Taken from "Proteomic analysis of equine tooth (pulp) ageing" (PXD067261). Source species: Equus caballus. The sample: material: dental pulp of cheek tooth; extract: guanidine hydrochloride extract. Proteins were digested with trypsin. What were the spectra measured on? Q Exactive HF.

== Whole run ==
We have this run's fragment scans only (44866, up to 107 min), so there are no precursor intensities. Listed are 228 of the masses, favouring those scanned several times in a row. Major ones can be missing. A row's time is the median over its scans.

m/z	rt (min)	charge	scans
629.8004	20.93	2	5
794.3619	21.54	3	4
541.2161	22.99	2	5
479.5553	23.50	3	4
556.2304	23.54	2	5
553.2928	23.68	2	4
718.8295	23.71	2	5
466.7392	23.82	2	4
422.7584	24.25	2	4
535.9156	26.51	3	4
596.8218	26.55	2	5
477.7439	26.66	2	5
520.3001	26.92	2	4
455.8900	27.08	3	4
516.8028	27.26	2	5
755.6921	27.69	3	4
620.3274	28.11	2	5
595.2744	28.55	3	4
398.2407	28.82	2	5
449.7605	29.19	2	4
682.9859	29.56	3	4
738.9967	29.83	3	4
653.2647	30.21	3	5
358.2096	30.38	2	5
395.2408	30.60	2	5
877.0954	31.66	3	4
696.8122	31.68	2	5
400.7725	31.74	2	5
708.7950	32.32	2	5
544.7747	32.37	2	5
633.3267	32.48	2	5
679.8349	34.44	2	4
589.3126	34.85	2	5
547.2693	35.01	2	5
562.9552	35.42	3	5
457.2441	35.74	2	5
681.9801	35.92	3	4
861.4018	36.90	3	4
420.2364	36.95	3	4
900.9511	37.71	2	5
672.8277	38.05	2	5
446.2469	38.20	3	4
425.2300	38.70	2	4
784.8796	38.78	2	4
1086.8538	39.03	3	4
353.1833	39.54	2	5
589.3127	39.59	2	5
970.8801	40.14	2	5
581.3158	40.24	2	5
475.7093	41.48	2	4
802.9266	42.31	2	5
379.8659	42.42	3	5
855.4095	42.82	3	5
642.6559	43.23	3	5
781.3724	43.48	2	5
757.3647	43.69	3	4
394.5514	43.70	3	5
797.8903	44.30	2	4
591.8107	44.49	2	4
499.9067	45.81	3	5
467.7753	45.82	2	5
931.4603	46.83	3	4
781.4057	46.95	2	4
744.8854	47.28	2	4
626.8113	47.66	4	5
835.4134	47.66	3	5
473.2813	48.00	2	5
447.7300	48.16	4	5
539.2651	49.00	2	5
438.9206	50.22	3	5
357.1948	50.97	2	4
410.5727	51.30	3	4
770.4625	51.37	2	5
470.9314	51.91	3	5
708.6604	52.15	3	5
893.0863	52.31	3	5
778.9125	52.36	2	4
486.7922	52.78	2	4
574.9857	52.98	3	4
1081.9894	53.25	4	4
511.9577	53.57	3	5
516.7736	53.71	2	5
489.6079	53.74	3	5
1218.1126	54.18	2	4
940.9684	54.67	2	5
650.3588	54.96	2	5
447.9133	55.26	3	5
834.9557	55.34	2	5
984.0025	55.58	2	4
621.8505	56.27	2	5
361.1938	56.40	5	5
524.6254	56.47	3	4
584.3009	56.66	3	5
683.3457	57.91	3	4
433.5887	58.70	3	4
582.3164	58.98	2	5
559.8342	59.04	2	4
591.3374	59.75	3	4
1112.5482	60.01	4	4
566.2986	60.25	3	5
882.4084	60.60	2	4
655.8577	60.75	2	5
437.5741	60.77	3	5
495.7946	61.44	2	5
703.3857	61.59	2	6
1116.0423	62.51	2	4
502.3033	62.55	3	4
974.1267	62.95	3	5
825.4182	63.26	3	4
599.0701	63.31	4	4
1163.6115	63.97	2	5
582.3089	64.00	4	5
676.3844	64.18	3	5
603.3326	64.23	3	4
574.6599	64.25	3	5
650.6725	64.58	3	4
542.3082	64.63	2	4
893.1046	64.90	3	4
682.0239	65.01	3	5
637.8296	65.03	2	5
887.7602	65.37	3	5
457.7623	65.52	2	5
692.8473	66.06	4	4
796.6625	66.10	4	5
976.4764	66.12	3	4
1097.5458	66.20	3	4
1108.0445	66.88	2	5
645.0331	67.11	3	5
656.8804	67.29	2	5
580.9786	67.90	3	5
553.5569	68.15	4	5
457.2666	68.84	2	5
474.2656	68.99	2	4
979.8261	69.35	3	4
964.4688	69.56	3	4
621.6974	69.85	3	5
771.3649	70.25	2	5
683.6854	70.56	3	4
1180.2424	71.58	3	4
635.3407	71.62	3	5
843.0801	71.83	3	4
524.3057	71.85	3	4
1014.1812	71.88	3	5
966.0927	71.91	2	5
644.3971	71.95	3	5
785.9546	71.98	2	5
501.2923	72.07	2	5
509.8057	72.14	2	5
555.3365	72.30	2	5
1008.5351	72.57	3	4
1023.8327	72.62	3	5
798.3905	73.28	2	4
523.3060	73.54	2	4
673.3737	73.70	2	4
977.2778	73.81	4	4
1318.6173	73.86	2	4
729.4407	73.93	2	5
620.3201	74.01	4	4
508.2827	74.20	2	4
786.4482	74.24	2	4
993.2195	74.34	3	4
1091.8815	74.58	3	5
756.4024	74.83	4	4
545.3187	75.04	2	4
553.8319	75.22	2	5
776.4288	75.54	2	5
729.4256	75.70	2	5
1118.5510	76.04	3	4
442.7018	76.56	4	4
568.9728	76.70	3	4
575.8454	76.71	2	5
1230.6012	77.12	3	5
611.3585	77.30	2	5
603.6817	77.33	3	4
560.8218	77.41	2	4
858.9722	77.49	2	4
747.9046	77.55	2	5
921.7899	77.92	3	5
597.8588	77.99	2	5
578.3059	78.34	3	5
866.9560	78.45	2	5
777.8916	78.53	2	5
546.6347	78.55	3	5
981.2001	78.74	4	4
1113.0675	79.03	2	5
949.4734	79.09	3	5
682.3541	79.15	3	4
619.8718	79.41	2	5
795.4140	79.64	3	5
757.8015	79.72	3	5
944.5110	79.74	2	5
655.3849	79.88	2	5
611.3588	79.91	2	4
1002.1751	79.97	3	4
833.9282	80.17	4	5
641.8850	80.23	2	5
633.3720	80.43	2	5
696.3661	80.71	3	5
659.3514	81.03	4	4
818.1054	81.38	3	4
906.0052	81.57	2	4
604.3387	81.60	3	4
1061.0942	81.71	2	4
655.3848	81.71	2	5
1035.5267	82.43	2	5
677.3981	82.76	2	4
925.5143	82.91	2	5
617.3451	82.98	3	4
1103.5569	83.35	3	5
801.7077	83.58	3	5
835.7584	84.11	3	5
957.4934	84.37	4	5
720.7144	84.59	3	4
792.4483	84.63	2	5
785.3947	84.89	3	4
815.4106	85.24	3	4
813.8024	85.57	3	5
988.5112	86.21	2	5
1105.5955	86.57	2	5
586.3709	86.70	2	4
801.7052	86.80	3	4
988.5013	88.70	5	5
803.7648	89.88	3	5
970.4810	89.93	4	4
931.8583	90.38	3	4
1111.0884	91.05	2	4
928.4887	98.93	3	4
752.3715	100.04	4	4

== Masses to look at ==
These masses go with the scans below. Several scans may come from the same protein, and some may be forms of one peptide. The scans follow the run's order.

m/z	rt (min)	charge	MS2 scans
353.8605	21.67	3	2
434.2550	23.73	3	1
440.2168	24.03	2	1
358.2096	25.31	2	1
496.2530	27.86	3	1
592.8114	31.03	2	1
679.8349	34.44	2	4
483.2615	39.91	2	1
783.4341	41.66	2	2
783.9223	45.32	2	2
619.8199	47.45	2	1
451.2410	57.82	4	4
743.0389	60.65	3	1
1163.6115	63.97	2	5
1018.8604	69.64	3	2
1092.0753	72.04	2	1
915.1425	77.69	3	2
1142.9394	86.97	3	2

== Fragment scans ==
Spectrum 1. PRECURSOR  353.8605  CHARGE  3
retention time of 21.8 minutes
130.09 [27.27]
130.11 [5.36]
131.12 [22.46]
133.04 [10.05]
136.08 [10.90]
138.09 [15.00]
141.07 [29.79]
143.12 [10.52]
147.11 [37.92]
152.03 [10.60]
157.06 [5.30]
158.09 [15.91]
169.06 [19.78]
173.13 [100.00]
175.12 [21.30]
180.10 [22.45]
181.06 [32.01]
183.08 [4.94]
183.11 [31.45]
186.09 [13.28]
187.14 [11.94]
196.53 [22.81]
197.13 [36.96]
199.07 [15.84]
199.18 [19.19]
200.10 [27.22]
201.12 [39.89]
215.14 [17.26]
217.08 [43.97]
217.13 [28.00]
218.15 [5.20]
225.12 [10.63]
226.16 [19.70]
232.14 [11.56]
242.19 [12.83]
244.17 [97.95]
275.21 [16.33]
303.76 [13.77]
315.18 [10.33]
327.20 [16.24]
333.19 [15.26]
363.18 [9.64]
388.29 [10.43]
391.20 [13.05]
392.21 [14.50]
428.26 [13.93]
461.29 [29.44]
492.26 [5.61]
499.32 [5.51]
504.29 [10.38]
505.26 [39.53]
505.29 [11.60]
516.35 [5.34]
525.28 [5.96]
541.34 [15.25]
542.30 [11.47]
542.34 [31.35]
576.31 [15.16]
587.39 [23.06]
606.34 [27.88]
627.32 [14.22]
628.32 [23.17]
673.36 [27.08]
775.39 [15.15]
Possible peptides:
  DEEVAQLKK - 90%
Source protein: L-lactate dehydrogenase (LDHB, A0A3Q2LJK9)
Assignments:
* 130.09 = y1-NH3
* 147.11 = y1
* 217.08 = a2
* 275.21 = y2
* 388.29 = y3
* 499.32 = y4-NH3
* 516.35 = y4
* 587.39 = y5

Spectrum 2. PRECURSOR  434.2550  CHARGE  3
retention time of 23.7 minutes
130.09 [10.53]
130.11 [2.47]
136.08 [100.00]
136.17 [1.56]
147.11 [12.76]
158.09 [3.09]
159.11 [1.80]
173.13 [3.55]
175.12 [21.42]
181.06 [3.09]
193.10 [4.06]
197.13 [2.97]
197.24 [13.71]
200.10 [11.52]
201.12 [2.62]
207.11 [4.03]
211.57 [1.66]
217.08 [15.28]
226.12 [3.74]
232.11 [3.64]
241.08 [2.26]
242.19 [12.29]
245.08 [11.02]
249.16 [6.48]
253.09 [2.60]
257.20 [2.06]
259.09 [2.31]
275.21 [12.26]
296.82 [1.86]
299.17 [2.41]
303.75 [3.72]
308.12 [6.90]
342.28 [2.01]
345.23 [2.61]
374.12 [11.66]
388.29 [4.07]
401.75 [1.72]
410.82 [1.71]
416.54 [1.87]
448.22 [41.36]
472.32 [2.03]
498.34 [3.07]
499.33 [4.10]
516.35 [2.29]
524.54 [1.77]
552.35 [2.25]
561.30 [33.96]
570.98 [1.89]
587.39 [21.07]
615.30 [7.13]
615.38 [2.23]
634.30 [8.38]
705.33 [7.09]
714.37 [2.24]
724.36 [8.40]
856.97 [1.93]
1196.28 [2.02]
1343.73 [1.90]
Against scan 1, this peptide measures about 241.18 Da heavier. The peaks in common include that scan's y1, y2, y3, y4 and y5.
Possible peptides:
  LKDEEVAQLKK - 99%
Source protein: L-lactate dehydrogenase (LDHB, A0A3Q2LJK9)
Assignments:
* 130.09 = y1-NH3
* 147.11 = y1
* 242.19 = b2
* 257.20 = y2-H2O
* 275.21 = y2
* 388.29 = y3
* 498.34 = y4-H2O
* 499.33 = y4-NH3
* 516.35 = y4
* 587.39 = y5
* 615.30 = b5
* 714.37 = b6
Looks chimeric with: SGYLGSER, 2+, precursor 434.71. Ions: y1 175.12, b3 308.12, y4 448.22, y5 561.30, y6 724.36

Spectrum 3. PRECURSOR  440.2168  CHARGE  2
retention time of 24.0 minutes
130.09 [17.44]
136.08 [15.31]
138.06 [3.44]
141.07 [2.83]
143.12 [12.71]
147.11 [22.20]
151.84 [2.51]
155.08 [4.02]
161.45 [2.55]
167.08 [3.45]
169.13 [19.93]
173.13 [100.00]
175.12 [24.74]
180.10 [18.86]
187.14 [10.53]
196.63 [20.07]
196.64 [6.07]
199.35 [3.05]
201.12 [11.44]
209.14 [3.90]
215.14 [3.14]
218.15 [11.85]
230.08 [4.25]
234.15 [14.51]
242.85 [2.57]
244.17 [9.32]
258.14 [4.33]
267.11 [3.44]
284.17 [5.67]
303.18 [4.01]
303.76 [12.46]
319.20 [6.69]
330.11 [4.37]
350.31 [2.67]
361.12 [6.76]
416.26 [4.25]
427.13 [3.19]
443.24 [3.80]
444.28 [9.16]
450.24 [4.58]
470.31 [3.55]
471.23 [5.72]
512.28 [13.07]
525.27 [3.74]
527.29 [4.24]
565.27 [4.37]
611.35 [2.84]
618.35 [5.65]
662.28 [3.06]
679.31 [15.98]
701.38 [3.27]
Possible peptides:
  SLNDMTAK - 99%
Source protein: ATP synthase peripheral stalk subunit OSCP, mitochondrial (ATP5PO, A0A9L0SXV8)
Assignments:
* 130.09 = y1-NH3
* 147.11 = y1
* 173.13 = a2
* 201.12 = b2
* 218.15 = y2
* 230.08 = internal ND
* 319.20 = y3
* 361.12 = internal NDM
* 450.24 = y4
* 565.27 = y5
* 662.28 = b6
* 679.31 = y6

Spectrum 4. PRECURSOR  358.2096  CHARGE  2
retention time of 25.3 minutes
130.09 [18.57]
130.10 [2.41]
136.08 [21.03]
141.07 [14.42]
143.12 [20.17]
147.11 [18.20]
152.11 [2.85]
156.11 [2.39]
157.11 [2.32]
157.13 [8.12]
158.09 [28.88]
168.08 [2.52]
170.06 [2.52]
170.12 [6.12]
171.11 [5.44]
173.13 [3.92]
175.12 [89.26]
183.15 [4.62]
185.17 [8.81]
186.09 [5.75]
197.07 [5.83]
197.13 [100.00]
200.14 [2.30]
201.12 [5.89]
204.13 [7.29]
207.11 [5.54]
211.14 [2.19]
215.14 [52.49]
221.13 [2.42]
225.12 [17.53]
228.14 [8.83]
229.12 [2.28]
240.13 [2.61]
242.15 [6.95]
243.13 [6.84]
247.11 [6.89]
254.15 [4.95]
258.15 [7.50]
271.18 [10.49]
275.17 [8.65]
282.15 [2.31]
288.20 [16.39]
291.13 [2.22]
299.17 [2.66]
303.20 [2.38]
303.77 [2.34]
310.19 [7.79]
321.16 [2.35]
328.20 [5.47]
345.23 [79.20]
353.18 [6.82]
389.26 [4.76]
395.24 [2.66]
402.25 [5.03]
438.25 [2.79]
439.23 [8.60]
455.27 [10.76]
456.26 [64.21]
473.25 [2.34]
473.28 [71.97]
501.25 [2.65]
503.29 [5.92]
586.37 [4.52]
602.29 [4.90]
Possible peptides:
  ELAGAVR - 98%
Source protein: NAD-dependent protein deacetylase sirtuin-7 (SIRT7, A0A9L0SPM6)
Assignments:
* 143.12 = internal AV-CO
* 157.11 = y1-H2O
* 158.09 = y1-NH3
* 171.11 = internal AV
* 175.12 = y1
* 215.14 = a2
* 225.12 = b2-H2O
* 242.15 = internal LAG
* 243.13 = b2
* 299.17 = internal AGAV
* 328.20 = y3-NH3
* 345.23 = y3
* 353.18 = b4-H2O
* 402.25 = y4
* 456.26 = y5-NH3
* 473.28 = y5
* 586.37 = y6

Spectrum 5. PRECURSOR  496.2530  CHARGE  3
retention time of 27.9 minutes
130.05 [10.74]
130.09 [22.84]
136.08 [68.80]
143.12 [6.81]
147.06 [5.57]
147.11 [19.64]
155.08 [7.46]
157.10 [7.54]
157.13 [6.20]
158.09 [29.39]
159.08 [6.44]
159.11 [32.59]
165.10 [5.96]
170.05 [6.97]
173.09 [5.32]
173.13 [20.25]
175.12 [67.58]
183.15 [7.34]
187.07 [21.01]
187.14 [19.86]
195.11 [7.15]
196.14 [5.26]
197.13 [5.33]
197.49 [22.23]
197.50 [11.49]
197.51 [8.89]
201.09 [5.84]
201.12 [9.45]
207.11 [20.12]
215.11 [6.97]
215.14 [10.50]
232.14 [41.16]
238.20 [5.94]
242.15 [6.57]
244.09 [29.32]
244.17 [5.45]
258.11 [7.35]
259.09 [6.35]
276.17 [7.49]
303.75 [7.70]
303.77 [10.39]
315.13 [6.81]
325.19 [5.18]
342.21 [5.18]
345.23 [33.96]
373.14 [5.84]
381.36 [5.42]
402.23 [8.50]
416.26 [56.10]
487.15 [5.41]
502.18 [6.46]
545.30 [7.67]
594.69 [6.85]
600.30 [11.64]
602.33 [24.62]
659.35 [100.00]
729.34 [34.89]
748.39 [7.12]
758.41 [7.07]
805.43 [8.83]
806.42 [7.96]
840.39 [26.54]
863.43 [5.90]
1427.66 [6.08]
Possible peptides:
  KVNEEEVGGEALGR - 90%
Source protein: Hemoglobin subunit beta (HBB, P02062) (or a close relative)
Assignments:
* 157.10 = internal VG
* 158.09 = y1-NH3
* 159.08 = internal GE-CO
* 173.09 = internal EA-CO
* 175.12 = y1
* 187.07 = internal GE
* 201.09 = internal EA
* 215.11 = y2-NH3
* 232.14 = y2
* 242.15 = internal ALG
* 244.09 = internal NE
* 258.11 = internal GEA
* 259.09 = internal EE
* 315.13 = internal GGEA
* 325.19 = b3-NH3
* 342.21 = b3
* 345.23 = y3
* 373.14 = internal NEE
* 416.26 = y4
* 502.18 = internal NEEE
* 545.30 = y5
* 600.30 = b5
* 602.33 = y6
* 659.35 = y7
* 729.34 = b6
* 758.41 = y8

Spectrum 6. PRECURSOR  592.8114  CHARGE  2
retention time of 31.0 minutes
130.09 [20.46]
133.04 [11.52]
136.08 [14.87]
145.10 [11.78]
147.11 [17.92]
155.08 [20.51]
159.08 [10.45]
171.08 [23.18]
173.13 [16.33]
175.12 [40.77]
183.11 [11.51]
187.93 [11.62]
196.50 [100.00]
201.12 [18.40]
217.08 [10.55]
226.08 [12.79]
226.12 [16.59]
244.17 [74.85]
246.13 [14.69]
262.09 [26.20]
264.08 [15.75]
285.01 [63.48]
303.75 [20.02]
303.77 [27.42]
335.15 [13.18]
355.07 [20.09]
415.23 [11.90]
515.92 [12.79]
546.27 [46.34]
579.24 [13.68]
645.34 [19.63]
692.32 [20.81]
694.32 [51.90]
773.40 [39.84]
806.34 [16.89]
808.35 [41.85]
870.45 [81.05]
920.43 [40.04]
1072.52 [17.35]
Possible peptides:
  LSNPGAVMGNPK - 99%
Source protein: Hemoglobin subunit beta (HBB, P02062) (or a close relative)
Assignments:
* 130.09 = y1-NH3
* 147.11 = y1
* 173.13 = a2
* 183.11 = b2-H2O
* 201.12 = b2
* 226.12 = internal PGA
* 244.17 = y2
* 415.23 = y4
* 546.27 = y5
* 645.34 = y6
* 773.40 = y8
* 870.45 = y9

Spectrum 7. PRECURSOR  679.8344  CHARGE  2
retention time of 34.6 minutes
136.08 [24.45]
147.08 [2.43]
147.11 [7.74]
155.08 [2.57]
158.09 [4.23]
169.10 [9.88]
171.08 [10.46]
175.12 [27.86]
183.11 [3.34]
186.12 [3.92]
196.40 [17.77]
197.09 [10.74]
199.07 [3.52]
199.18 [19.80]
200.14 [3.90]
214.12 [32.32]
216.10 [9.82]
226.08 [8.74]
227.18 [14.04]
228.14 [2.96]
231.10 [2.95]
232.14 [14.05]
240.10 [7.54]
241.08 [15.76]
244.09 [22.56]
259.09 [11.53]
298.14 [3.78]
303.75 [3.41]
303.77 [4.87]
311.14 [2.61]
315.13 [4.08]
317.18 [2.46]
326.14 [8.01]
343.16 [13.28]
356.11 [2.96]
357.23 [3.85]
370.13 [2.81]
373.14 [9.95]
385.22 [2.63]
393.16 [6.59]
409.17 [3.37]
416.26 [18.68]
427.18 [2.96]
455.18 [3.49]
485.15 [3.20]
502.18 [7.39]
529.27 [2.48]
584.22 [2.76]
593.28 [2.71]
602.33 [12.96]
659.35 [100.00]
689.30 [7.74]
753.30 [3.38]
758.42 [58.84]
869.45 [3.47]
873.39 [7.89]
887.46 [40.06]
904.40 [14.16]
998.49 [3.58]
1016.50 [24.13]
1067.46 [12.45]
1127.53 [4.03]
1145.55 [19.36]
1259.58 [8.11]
Against scan 5, the neutral mass is about 128.08 Da lighter. Recurring here: that scan's y1, y2, y4, y6, y7 and y8.
Possible peptides:
  VNEEEVGGEALGR - 99%
Source protein: Hemoglobin subunit beta (HBB, P02062) (or a close relative)
Assignments:
* 158.09 = y1-NH3
* 175.12 = y1
* 186.12 = a2
* 197.09 = b2-NH3
* 214.12 = b2
* 216.10 = internal NE-CO
* 226.08 = internal NE-H2O
* 231.10 = internal EE-CO
* 232.14 = y2
* 241.08 = internal EE-H2O
* 244.09 = internal NE
* 259.09 = internal EE
* 315.13 = internal GGEA
* 326.14 = b3-NH3
* 343.16 = b3
* 373.14 = internal NEE
* 416.26 = y4
* 455.18 = b4-NH3
* 502.18 = internal NEEE
* 584.22 = b5-NH3
* 602.33 = y6
* 659.35 = y7
* 758.42 = y8
* 869.45 = y9-H2O
* 887.46 = y9
* 998.49 = y10-H2O
* 1016.50 = y10
* 1127.53 = b11
* 1145.55 = y11
* 1259.58 = y12

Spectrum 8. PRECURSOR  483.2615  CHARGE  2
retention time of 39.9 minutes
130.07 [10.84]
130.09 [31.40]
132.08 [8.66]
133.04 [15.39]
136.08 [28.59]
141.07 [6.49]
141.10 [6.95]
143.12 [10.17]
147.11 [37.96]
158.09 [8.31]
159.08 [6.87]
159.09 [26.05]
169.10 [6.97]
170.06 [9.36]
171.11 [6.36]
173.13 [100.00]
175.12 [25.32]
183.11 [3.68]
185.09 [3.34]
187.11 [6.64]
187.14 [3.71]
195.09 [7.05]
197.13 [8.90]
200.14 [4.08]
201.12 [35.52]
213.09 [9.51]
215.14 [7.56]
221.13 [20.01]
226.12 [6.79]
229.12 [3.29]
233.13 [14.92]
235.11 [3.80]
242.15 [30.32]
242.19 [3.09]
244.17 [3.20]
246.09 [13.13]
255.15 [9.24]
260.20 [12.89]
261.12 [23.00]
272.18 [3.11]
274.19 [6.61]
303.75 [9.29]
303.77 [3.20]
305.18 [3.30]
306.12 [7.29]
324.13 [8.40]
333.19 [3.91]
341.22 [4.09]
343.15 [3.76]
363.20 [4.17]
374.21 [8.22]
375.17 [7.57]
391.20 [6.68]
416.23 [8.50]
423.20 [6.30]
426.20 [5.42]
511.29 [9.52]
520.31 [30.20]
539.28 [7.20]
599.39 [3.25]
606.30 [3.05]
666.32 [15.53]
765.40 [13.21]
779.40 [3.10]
Possible peptides:
  SIMNPYIK - 95%
Source protein: ATP synthase peripheral stalk subunit OSCP, mitochondrial (ATP5PO, A0A9L0SXV8)
Assignments:
* 130.09 = y1-NH3
* 136.08 = immonium Y
* 147.11 = y1
* 173.13 = a2
* 183.11 = b2-H2O
* 201.12 = b2
* 242.19 = y2-H2O
* 260.20 = y2
* 343.15 = internal MNP
* 374.21 = internal PYI
* 375.17 = internal NPY
* 520.31 = y4
* 765.40 = y6

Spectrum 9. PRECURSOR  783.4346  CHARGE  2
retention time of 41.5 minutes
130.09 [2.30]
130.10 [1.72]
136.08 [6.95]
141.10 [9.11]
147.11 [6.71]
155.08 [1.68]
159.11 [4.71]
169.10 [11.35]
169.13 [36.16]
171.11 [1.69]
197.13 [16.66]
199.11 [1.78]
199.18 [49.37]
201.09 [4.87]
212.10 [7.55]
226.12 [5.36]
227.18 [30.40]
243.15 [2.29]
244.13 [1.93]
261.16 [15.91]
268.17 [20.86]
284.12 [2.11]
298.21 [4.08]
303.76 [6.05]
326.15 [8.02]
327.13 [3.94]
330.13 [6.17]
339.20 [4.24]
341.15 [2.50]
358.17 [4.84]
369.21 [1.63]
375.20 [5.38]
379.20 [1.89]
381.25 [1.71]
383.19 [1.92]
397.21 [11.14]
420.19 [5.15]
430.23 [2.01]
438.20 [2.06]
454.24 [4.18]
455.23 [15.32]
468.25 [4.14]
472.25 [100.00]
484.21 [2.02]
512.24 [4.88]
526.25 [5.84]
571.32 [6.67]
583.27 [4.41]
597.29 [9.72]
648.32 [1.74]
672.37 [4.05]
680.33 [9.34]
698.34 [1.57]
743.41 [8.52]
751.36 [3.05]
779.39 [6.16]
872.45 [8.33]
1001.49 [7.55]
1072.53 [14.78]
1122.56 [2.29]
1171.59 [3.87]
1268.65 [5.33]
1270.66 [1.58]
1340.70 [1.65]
Possible peptides:
  LIAPVAEEATVPNNK - 99%
Source protein: L-lactate dehydrogenase (LDHB, A0A3Q2LJK9)
Assignments:
* 130.09 = y1-NH3
* 141.10 = internal AP-CO
* 147.11 = y1
* 169.10 = internal AP
* 169.13 = internal PV-CO
* 171.11 = internal VA
* 197.13 = internal PV
* 199.18 = a2
* 201.09 = internal AE
* 212.10 = internal PN
* 227.18 = b2
* 243.15 = y2-H2O
* 244.13 = y2-NH3
* 261.16 = y2
* 268.17 = internal APV
* 298.21 = b3
* 326.15 = internal PNN
* 330.13 = internal AEE
* 339.20 = internal APVA
* 358.17 = y3-NH3
* 369.21 = internal ATVP
* 375.20 = y3
* 381.25 = internal IAPV
* 397.21 = internal PVAE
* 454.24 = y4-H2O
* 455.23 = y4-NH3
* 472.25 = y4
* 526.25 = internal PVAEE
* 571.32 = y5
* 597.29 = internal PVAEEA
* 672.37 = y6
* 743.41 = y7
* 872.45 = y8
* 1001.49 = y9
* 1072.53 = y10
* 1171.59 = y11
* 1268.65 = y12

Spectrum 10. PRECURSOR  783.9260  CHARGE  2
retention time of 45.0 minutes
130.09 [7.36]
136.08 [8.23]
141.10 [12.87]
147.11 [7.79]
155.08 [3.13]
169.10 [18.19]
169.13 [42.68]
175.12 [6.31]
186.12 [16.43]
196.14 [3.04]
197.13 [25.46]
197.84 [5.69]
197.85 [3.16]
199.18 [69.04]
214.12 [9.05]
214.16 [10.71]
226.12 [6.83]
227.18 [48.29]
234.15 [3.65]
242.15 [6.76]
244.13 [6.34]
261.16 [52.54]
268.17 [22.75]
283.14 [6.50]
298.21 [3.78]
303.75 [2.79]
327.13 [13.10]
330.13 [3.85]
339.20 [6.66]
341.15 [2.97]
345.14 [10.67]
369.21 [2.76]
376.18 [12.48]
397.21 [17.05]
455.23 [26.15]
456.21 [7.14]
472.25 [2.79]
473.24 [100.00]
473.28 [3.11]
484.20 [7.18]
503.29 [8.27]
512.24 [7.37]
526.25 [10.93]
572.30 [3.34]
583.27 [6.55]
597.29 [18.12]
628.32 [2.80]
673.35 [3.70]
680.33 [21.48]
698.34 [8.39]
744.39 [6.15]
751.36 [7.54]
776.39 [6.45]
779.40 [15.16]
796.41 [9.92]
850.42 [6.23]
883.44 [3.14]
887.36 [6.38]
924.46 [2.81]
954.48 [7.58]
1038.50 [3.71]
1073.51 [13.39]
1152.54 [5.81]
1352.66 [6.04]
Compared with scan 9, this peptide measures about 0.98 Da heavier. The peaks in common include scan 9's b2, b3, y1 and y2. Shifted by that mass: that scan's y3 to 376.18, y4 to 473.24, y5 to 572.30, y6 to 673.35, y7 to 744.39.
Possible peptides:
  LIAPVAEEATVPN[Deamidated]NK - 95%
Source protein: L-lactate dehydrogenase (LDHB, A0A3Q2LJK9)
Assignments:
* 130.09 = y1-NH3
* 141.10 = internal AP-CO
* 147.11 = y1
* 169.10 = internal AP
* 169.13 = internal PV-CO
* 197.13 = internal PV
* 199.18 = a2
* 227.18 = b2
* 244.13 = y2-NH3
* 261.16 = y2
* 268.17 = internal APV
* 298.21 = b3
* 327.13 = internal PN[Deamidated]N
* 330.13 = internal AEE
* 339.20 = internal APVA
* 369.21 = internal ATVP
* 376.18 = y3
* 397.21 = internal PVAE
* 455.23 = y4-H2O
* 456.21 = y4-NH3
* 473.24 = y4
* 526.25 = internal PVAEE
* 572.30 = y5
* 597.29 = internal PVAEEA
* 673.35 = y6
* 744.39 = y7
* 1073.51 = y10

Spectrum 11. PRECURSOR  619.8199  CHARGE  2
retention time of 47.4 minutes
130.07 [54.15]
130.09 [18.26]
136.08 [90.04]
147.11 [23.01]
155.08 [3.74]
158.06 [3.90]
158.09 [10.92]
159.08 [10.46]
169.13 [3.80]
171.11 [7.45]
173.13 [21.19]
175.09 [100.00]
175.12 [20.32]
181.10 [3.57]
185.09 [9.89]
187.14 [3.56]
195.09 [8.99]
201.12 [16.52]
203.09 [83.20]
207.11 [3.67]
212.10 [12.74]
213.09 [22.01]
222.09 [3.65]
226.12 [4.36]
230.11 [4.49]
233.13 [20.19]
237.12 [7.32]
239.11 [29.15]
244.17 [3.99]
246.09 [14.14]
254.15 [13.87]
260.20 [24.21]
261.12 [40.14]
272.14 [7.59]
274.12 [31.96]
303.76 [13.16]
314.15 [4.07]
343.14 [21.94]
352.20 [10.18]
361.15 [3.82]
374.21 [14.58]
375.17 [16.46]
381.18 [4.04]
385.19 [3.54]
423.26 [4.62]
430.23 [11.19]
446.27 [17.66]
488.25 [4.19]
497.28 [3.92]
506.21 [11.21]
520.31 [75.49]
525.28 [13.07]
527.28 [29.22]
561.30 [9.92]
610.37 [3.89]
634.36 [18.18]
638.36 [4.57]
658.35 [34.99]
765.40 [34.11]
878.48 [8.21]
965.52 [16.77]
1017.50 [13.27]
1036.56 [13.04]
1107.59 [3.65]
Against scan 8, this peptide measures about 273.12 Da heavier. Shared peaks include that scan's y1, y2, y4 and y6.
Possible peptides:
  MAASIMNPYIK - 99%
Source protein: ATP synthase peripheral stalk subunit OSCP, mitochondrial (ATP5PO, A0A9L0SXV8)
Assignments:
* 130.09 = y1-NH3
* 136.08 = immonium Y
* 147.11 = y1
* 159.08 = internal AS
* 173.13 = internal SI-CO
* 175.09 = a2
* 201.12 = internal SI
* 203.09 = b2
* 212.10 = internal NP
* 230.11 = internal AAS
* 233.13 = internal PY-CO
* 246.09 = internal MN
* 260.20 = y2
* 261.12 = internal PY
* 274.12 = b3
* 343.14 = b4-H2O
* 361.15 = b4
* 374.21 = internal PYI
* 375.17 = internal NPY
* 423.26 = y3
* 488.25 = internal NPYI
* 506.21 = internal MNPY
* 520.31 = y4
* 634.36 = y5
* 765.40 = y6
* 878.48 = y7
* 965.52 = y8
* 1036.56 = y9
* 1107.59 = y10

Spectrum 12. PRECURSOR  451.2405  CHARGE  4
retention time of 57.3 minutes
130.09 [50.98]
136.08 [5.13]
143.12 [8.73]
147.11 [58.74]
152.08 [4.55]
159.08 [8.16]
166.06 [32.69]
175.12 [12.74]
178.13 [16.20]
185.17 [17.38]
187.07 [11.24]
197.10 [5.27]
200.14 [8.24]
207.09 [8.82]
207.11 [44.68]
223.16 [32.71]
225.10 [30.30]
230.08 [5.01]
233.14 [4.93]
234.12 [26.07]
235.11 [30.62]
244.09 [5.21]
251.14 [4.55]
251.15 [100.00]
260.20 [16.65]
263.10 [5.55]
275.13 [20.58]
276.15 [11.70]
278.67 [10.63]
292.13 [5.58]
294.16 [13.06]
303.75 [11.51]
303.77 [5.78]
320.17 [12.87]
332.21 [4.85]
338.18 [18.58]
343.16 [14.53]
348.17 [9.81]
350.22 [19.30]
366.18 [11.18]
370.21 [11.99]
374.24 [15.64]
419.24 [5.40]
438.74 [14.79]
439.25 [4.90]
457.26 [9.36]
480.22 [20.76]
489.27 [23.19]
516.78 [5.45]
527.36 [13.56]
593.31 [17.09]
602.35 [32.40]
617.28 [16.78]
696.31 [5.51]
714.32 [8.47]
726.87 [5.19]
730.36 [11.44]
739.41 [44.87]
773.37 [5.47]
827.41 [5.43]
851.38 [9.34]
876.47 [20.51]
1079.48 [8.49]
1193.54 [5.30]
Possible peptides:
  VLHSFGEGVHHLDNLK - 99%
Source protein: Hemoglobin subunit beta (HBB, P02062) (or a close relative)
Assignments:
* 130.09 = y1-NH3
* 147.11 = y1
* 185.17 = a2
* 244.09 = internal GEG
* 260.20 = y2
* 292.13 = internal SFG
* 294.16 = internal GVH
* 320.17 = internal LHS-H2O
* 332.21 = b3-H2O
* 338.18 = internal LHS
* 343.16 = internal LDN
* 350.22 = b3
* 366.18 = internal HLD
* 370.21 = y6(2+)
* 374.24 = y3
* 419.24 = b4-H2O
* 438.74 = y7(2+)
* 480.22 = internal HLDN
* 489.27 = y4
* 516.78 = y9(2+)
* 602.35 = y5
* 726.87 = y13(2+)
* 739.41 = y6
* 827.41 = b8
* 876.47 = y7

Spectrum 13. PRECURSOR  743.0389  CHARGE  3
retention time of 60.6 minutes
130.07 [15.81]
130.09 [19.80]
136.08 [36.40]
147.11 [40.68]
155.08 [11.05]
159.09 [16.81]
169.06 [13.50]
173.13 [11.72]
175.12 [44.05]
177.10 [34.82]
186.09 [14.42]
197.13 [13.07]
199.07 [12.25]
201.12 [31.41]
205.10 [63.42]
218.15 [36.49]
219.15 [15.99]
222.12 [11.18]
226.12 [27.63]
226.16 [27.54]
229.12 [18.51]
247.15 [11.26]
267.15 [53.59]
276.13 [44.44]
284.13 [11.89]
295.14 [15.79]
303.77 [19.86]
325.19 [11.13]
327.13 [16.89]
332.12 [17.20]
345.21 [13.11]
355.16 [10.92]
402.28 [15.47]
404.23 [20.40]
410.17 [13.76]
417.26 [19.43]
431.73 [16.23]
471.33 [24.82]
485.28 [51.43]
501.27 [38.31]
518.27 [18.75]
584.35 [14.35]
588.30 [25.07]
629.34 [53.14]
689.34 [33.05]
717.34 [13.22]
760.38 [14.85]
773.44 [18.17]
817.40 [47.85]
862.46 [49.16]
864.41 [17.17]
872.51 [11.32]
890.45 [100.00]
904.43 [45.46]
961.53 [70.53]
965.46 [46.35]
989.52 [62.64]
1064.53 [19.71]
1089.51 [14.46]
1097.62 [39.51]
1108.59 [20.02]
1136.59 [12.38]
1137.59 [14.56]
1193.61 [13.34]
Possible peptides:
  FFDSFGDLSNPGAVMGNPKVK - 90%
Source protein: Hemoglobin subunit beta (HBB, P02062) (or a close relative)
Assignments:
* 130.09 = y1-NH3
* 147.11 = y1
* 267.15 = a2
* 295.14 = b2
* 410.17 = b3
* 471.33 = y4
* 773.44 = y7
* 872.51 = y8
* 1097.62 = y11

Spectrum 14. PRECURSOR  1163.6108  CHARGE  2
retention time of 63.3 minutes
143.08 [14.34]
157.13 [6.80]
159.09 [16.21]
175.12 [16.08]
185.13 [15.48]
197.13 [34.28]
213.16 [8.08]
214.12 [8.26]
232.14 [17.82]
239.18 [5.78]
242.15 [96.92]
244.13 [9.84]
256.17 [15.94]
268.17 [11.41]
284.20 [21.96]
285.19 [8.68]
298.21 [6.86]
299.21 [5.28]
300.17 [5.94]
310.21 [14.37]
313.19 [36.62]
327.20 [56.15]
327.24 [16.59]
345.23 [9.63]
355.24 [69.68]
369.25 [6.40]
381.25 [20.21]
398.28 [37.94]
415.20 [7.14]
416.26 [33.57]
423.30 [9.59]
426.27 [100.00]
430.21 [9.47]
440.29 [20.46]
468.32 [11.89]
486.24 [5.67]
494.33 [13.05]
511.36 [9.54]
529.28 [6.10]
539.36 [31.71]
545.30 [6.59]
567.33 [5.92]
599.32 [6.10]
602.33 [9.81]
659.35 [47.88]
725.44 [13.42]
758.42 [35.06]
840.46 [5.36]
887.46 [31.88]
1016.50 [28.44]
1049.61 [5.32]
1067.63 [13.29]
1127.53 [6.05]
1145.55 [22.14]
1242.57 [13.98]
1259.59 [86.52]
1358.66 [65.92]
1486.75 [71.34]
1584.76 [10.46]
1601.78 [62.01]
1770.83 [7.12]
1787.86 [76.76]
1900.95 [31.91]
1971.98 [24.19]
Relative to scan 5, the neutral mass is about 839.47 Da heavier. Recurring here: that scan's y1, y2, y3, y4, y5, y6, y7 and y8.
Possible peptides:
  AAVLALWDKVNEEEVGGEALGR - 99%
Source protein: Hemoglobin subunit beta (HBB, P02062) (or a close relative)
Assignments:
* 143.08 = b2
* 157.13 = internal LA-CO
* 159.09 = immonium W
* 175.12 = y1
* 185.13 = internal LA
* 213.16 = internal VL
* 214.12 = internal VN
* 232.14 = y2
* 242.15 = b3
* 244.13 = internal DK
* 284.20 = internal AVL
* 298.21 = internal LAL
* 300.17 = internal LW
* 327.24 = a4
* 345.23 = y3
* 355.24 = b4
* 398.28 = a5
* 415.20 = internal LWD
* 416.26 = y4
* 426.27 = b5
* 430.21 = internal WDK
* 486.24 = internal ALWD
* 511.36 = a6
* 529.28 = internal WDKV
* 539.36 = b6
* 545.30 = y5
* 602.33 = y6
* 659.35 = y7
* 725.44 = b7
* 758.42 = y8
* 840.46 = b8
* 887.46 = y9
* 1016.50 = y10
* 1049.61 = b10-H2O
* 1067.63 = b10
* 1127.53 = y11-H2O
* 1145.55 = y11
* 1242.57 = y12-NH3
* 1259.59 = y12
* 1358.66 = y13
* 1486.75 = y14
* 1584.76 = y15-NH3
* 1601.78 = y15
* 1770.83 = y16-NH3
* 1787.86 = y16
* 1900.95 = y17
* 1971.98 = y18

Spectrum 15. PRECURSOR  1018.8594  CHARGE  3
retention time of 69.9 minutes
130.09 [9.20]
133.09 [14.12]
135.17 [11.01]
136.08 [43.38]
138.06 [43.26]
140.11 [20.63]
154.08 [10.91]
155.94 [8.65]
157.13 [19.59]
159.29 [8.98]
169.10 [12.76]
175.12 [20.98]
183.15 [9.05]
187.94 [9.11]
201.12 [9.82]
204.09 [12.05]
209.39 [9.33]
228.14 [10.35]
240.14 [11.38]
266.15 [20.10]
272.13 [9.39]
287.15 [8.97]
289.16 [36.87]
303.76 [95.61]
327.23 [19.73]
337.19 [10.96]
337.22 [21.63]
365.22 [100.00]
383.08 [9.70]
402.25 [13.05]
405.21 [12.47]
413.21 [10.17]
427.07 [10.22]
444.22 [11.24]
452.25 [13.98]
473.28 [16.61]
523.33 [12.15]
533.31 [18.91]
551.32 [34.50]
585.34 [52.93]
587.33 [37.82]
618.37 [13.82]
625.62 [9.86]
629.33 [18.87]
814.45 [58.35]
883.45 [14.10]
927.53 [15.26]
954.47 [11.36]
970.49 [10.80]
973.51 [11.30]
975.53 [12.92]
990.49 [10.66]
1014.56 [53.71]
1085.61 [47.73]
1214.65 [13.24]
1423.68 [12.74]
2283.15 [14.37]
Possible peptides:
  SVPPAVPGVTFLSGGQSEEEASLNLNAINR with an M+1 precursor - 85%
Source protein: Fructose-bisphosphate aldolase (ALDOC, A0A3Q2LD29)
Assignments:
* 169.10 = b2-H2O
* 175.12 = y1
* 266.15 = b3-H2O
* 272.13 = y2-NH3
* 289.16 = y2
* 365.22 = internal VPPA
* 402.25 = y3
* 405.21 = internal GVTF
* 413.21 = internal NLNA
* 452.25 = b5
* 473.28 = y4
* 523.33 = a6
* 533.31 = b6-H2O
* 551.32 = b6
* 587.33 = y5
* 814.45 = y7
* 927.53 = y8
* 1014.56 = y9
* 1085.61 = y10
* 1214.65 = y11

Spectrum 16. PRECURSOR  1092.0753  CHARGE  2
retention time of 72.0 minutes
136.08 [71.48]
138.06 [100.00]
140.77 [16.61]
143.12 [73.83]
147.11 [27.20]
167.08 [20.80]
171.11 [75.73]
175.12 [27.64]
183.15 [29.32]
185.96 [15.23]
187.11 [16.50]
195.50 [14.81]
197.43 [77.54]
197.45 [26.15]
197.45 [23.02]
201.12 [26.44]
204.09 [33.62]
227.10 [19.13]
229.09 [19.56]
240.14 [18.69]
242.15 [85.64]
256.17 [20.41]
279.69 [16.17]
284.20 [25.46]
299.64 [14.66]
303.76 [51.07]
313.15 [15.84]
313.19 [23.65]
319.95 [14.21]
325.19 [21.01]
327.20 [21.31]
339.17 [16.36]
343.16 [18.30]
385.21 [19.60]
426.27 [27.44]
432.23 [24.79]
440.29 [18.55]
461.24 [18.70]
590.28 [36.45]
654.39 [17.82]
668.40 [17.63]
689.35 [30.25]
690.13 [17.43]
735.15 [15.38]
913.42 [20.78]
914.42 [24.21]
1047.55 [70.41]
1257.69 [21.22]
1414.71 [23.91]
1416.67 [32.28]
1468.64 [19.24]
Possible peptides:
  VAIAALEVLEEENLVENAEK - 90%
Source protein: Ornithine aminotransferase (OAT, A0A3Q2LQ87)
Assignments:
* 143.12 = a2
* 147.11 = y1
* 171.11 = b2
* 256.17 = internal AIA
* 284.20 = b3
* 327.20 = internal NLV
* 343.16 = internal VEN
* 385.21 = internal AALE
* 426.27 = b5
* 461.24 = y4
* 590.28 = y5
* 668.40 = b7
* 689.35 = y6
* 1416.67 = y12

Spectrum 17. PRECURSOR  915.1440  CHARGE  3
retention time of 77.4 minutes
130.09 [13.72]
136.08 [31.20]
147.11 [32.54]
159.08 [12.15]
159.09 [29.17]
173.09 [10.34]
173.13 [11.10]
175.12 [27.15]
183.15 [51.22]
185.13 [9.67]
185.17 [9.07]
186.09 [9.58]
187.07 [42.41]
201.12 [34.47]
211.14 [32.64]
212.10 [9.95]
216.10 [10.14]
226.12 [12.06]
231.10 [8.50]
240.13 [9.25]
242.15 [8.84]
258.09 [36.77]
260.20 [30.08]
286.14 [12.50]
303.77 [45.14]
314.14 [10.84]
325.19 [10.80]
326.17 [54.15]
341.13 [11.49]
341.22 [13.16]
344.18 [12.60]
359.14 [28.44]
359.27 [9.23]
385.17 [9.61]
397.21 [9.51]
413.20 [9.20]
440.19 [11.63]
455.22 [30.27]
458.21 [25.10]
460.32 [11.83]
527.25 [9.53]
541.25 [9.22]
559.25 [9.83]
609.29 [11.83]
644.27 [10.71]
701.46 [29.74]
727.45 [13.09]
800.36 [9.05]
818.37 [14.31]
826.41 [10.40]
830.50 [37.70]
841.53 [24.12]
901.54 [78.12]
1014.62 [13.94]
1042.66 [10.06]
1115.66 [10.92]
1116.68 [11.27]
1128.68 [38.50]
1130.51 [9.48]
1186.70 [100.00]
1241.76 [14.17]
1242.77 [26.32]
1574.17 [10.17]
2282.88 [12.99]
Possible peptides:
  GEVPC[Carbamidomethyl]TVTTASPLDEATLAELQTVLK - 99%
Source protein: ATP synthase peripheral stalk subunit OSCP, mitochondrial (ATP5PO, A0A9L0SXV8)
Assignments:
* 130.09 = y1-NH3
* 147.11 = y1
* 159.08 = a2
* 187.07 = b2
* 260.20 = y2
* 286.14 = b3
* 326.17 = internal EVP
* 341.13 = internal PC[Carbamidomethyl]T-H2O
* 359.14 = internal PC[Carbamidomethyl]T
* 359.27 = y3
* 413.20 = internal SPLD
* 455.22 = internal PLDE
* 458.21 = internal VPC[Carbamidomethyl]T
* 460.32 = y4
* 559.25 = internal PC[Carbamidomethyl]TVT
* 644.27 = b6
* 701.46 = y6
* 830.50 = y7
* 901.54 = y8
* 1014.62 = y9
* 1115.66 = y10
* 1186.70 = y11

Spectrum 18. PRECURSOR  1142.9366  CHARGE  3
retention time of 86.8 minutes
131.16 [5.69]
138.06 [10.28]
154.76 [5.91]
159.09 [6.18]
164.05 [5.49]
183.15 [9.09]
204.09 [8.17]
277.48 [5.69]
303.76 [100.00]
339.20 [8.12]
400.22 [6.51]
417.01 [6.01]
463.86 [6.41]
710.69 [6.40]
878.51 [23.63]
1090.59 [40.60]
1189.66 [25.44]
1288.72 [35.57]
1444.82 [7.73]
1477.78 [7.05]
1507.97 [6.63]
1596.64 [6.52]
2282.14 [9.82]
Possible peptides:
  ALQDPNVAAFMVEPIQGEAGVVVPDLGYLTGVR with an M+1 precursor - 55%
Source protein: Ornithine aminotransferase (OAT, A0A3Q2LQ87), if the peptide is right
Assignments:
* 339.20 = internal PIQ
* 878.51 = y8
* 1090.59 = y10
* 1189.66 = y11
* 1288.72 = y12
* 1444.82 = y14

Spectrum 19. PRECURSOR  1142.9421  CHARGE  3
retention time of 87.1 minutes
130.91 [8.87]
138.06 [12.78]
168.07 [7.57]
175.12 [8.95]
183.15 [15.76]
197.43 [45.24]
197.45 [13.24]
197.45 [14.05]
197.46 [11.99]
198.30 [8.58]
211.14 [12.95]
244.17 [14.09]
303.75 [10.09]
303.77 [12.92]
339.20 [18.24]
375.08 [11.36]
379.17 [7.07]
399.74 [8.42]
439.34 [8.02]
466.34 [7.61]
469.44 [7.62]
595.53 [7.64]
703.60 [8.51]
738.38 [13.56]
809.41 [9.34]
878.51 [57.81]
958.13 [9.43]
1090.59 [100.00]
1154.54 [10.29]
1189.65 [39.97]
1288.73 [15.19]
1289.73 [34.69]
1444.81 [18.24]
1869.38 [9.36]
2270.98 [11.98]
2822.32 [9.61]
Possible peptides:
  ALQDPNVAAFMVEPIQGEAGVVVPDLGYLTGVR with an M+1 precursor - 90%
Source protein: Ornithine aminotransferase (OAT, A0A3Q2LQ87)
Assignments:
* 175.12 = y1
* 183.15 = internal PI-CO
* 211.14 = internal PI
* 339.20 = internal PIQ
* 738.38 = b7
* 809.41 = b8
* 878.51 = y8
* 1090.59 = y10
* 1189.65 = y11
* 1288.73 = y12
* 1289.73 = y12 isotope
* 1444.81 = y14

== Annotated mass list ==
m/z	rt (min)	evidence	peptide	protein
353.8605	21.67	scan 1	DEEVAQLKK	LDHB
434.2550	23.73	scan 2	LKDEEVAQLKK	LDHB
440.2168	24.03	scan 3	SLNDMTAK	ATP5PO
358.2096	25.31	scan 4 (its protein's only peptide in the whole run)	ELAGAVR	SIRT7 (rests on one peptide)
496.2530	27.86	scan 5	KVNEEEVGGEALGR	HBB (or a close relative)
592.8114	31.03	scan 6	LSNPGAVMGNPK	HBB (or a close relative)
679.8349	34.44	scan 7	VNEEEVGGEALGR	HBB (or a close relative)
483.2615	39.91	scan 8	SIMNPYIK	ATP5PO
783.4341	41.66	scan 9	LIAPVAEEATVPNNK	LDHB
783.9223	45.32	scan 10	LIAPVAEEATVPN[Deamidated]NK	LDHB
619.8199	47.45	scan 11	MAASIMNPYIK	ATP5PO
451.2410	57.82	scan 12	VLHSFGEGVHHLDNLK	HBB (or a close relative)
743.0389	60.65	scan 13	FFDSFGDLSNPGAVMGNPKVK	HBB (or a close relative)
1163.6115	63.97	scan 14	AAVLALWDKVNEEEVGGEALGR	HBB (or a close relative)
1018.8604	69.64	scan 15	SVPPAVPGVTFLSGGQSEEEASLNLNAINR with an M+1 precursor	ALDOC
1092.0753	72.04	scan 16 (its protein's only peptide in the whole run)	VAIAALEVLEEENLVENAEK	OAT (rests on one peptide)
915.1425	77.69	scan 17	GEVPC[Carbamidomethyl]TVTTASPLDEATLAELQTVLK	ATP5PO
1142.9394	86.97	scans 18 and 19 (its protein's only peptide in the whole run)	ALQDPNVAAFMVEPIQGEAGVVVPDLGYLTGVR with an M+1 precursor	OAT (rests on one peptide)

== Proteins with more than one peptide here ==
- Scans 1, 2, 9 and 10: 3 peptides of L-lactate dehydrogenase (LDHB, A0A3Q2LJK9). These scans cover residues 65-79 and 365-375 of its 390 residues.
- Scans 3, 8, 11 and 17: 4 peptides of ATP synthase peripheral stalk subunit OSCP, mitochondrial (ATP5PO, A0A9L0SXV8). These scans cover residues 88-98, 105-112 and 151-176 of its 227 residues.
- Scans 5, 6, 7, 12, 13 and 14: 6 peptides of Hemoglobin subunit beta (HBB, P02062). These scans cover residues 9-30, 41-61 and 67-82 of its 146 residues.
- Scans 16 and 19: 2 peptides of Ornithine aminotransferase (OAT, A0A3Q2LQ87). These scans cover residues 218-250 and 332-351 of its 439 residues. Scan 18 may belong here too.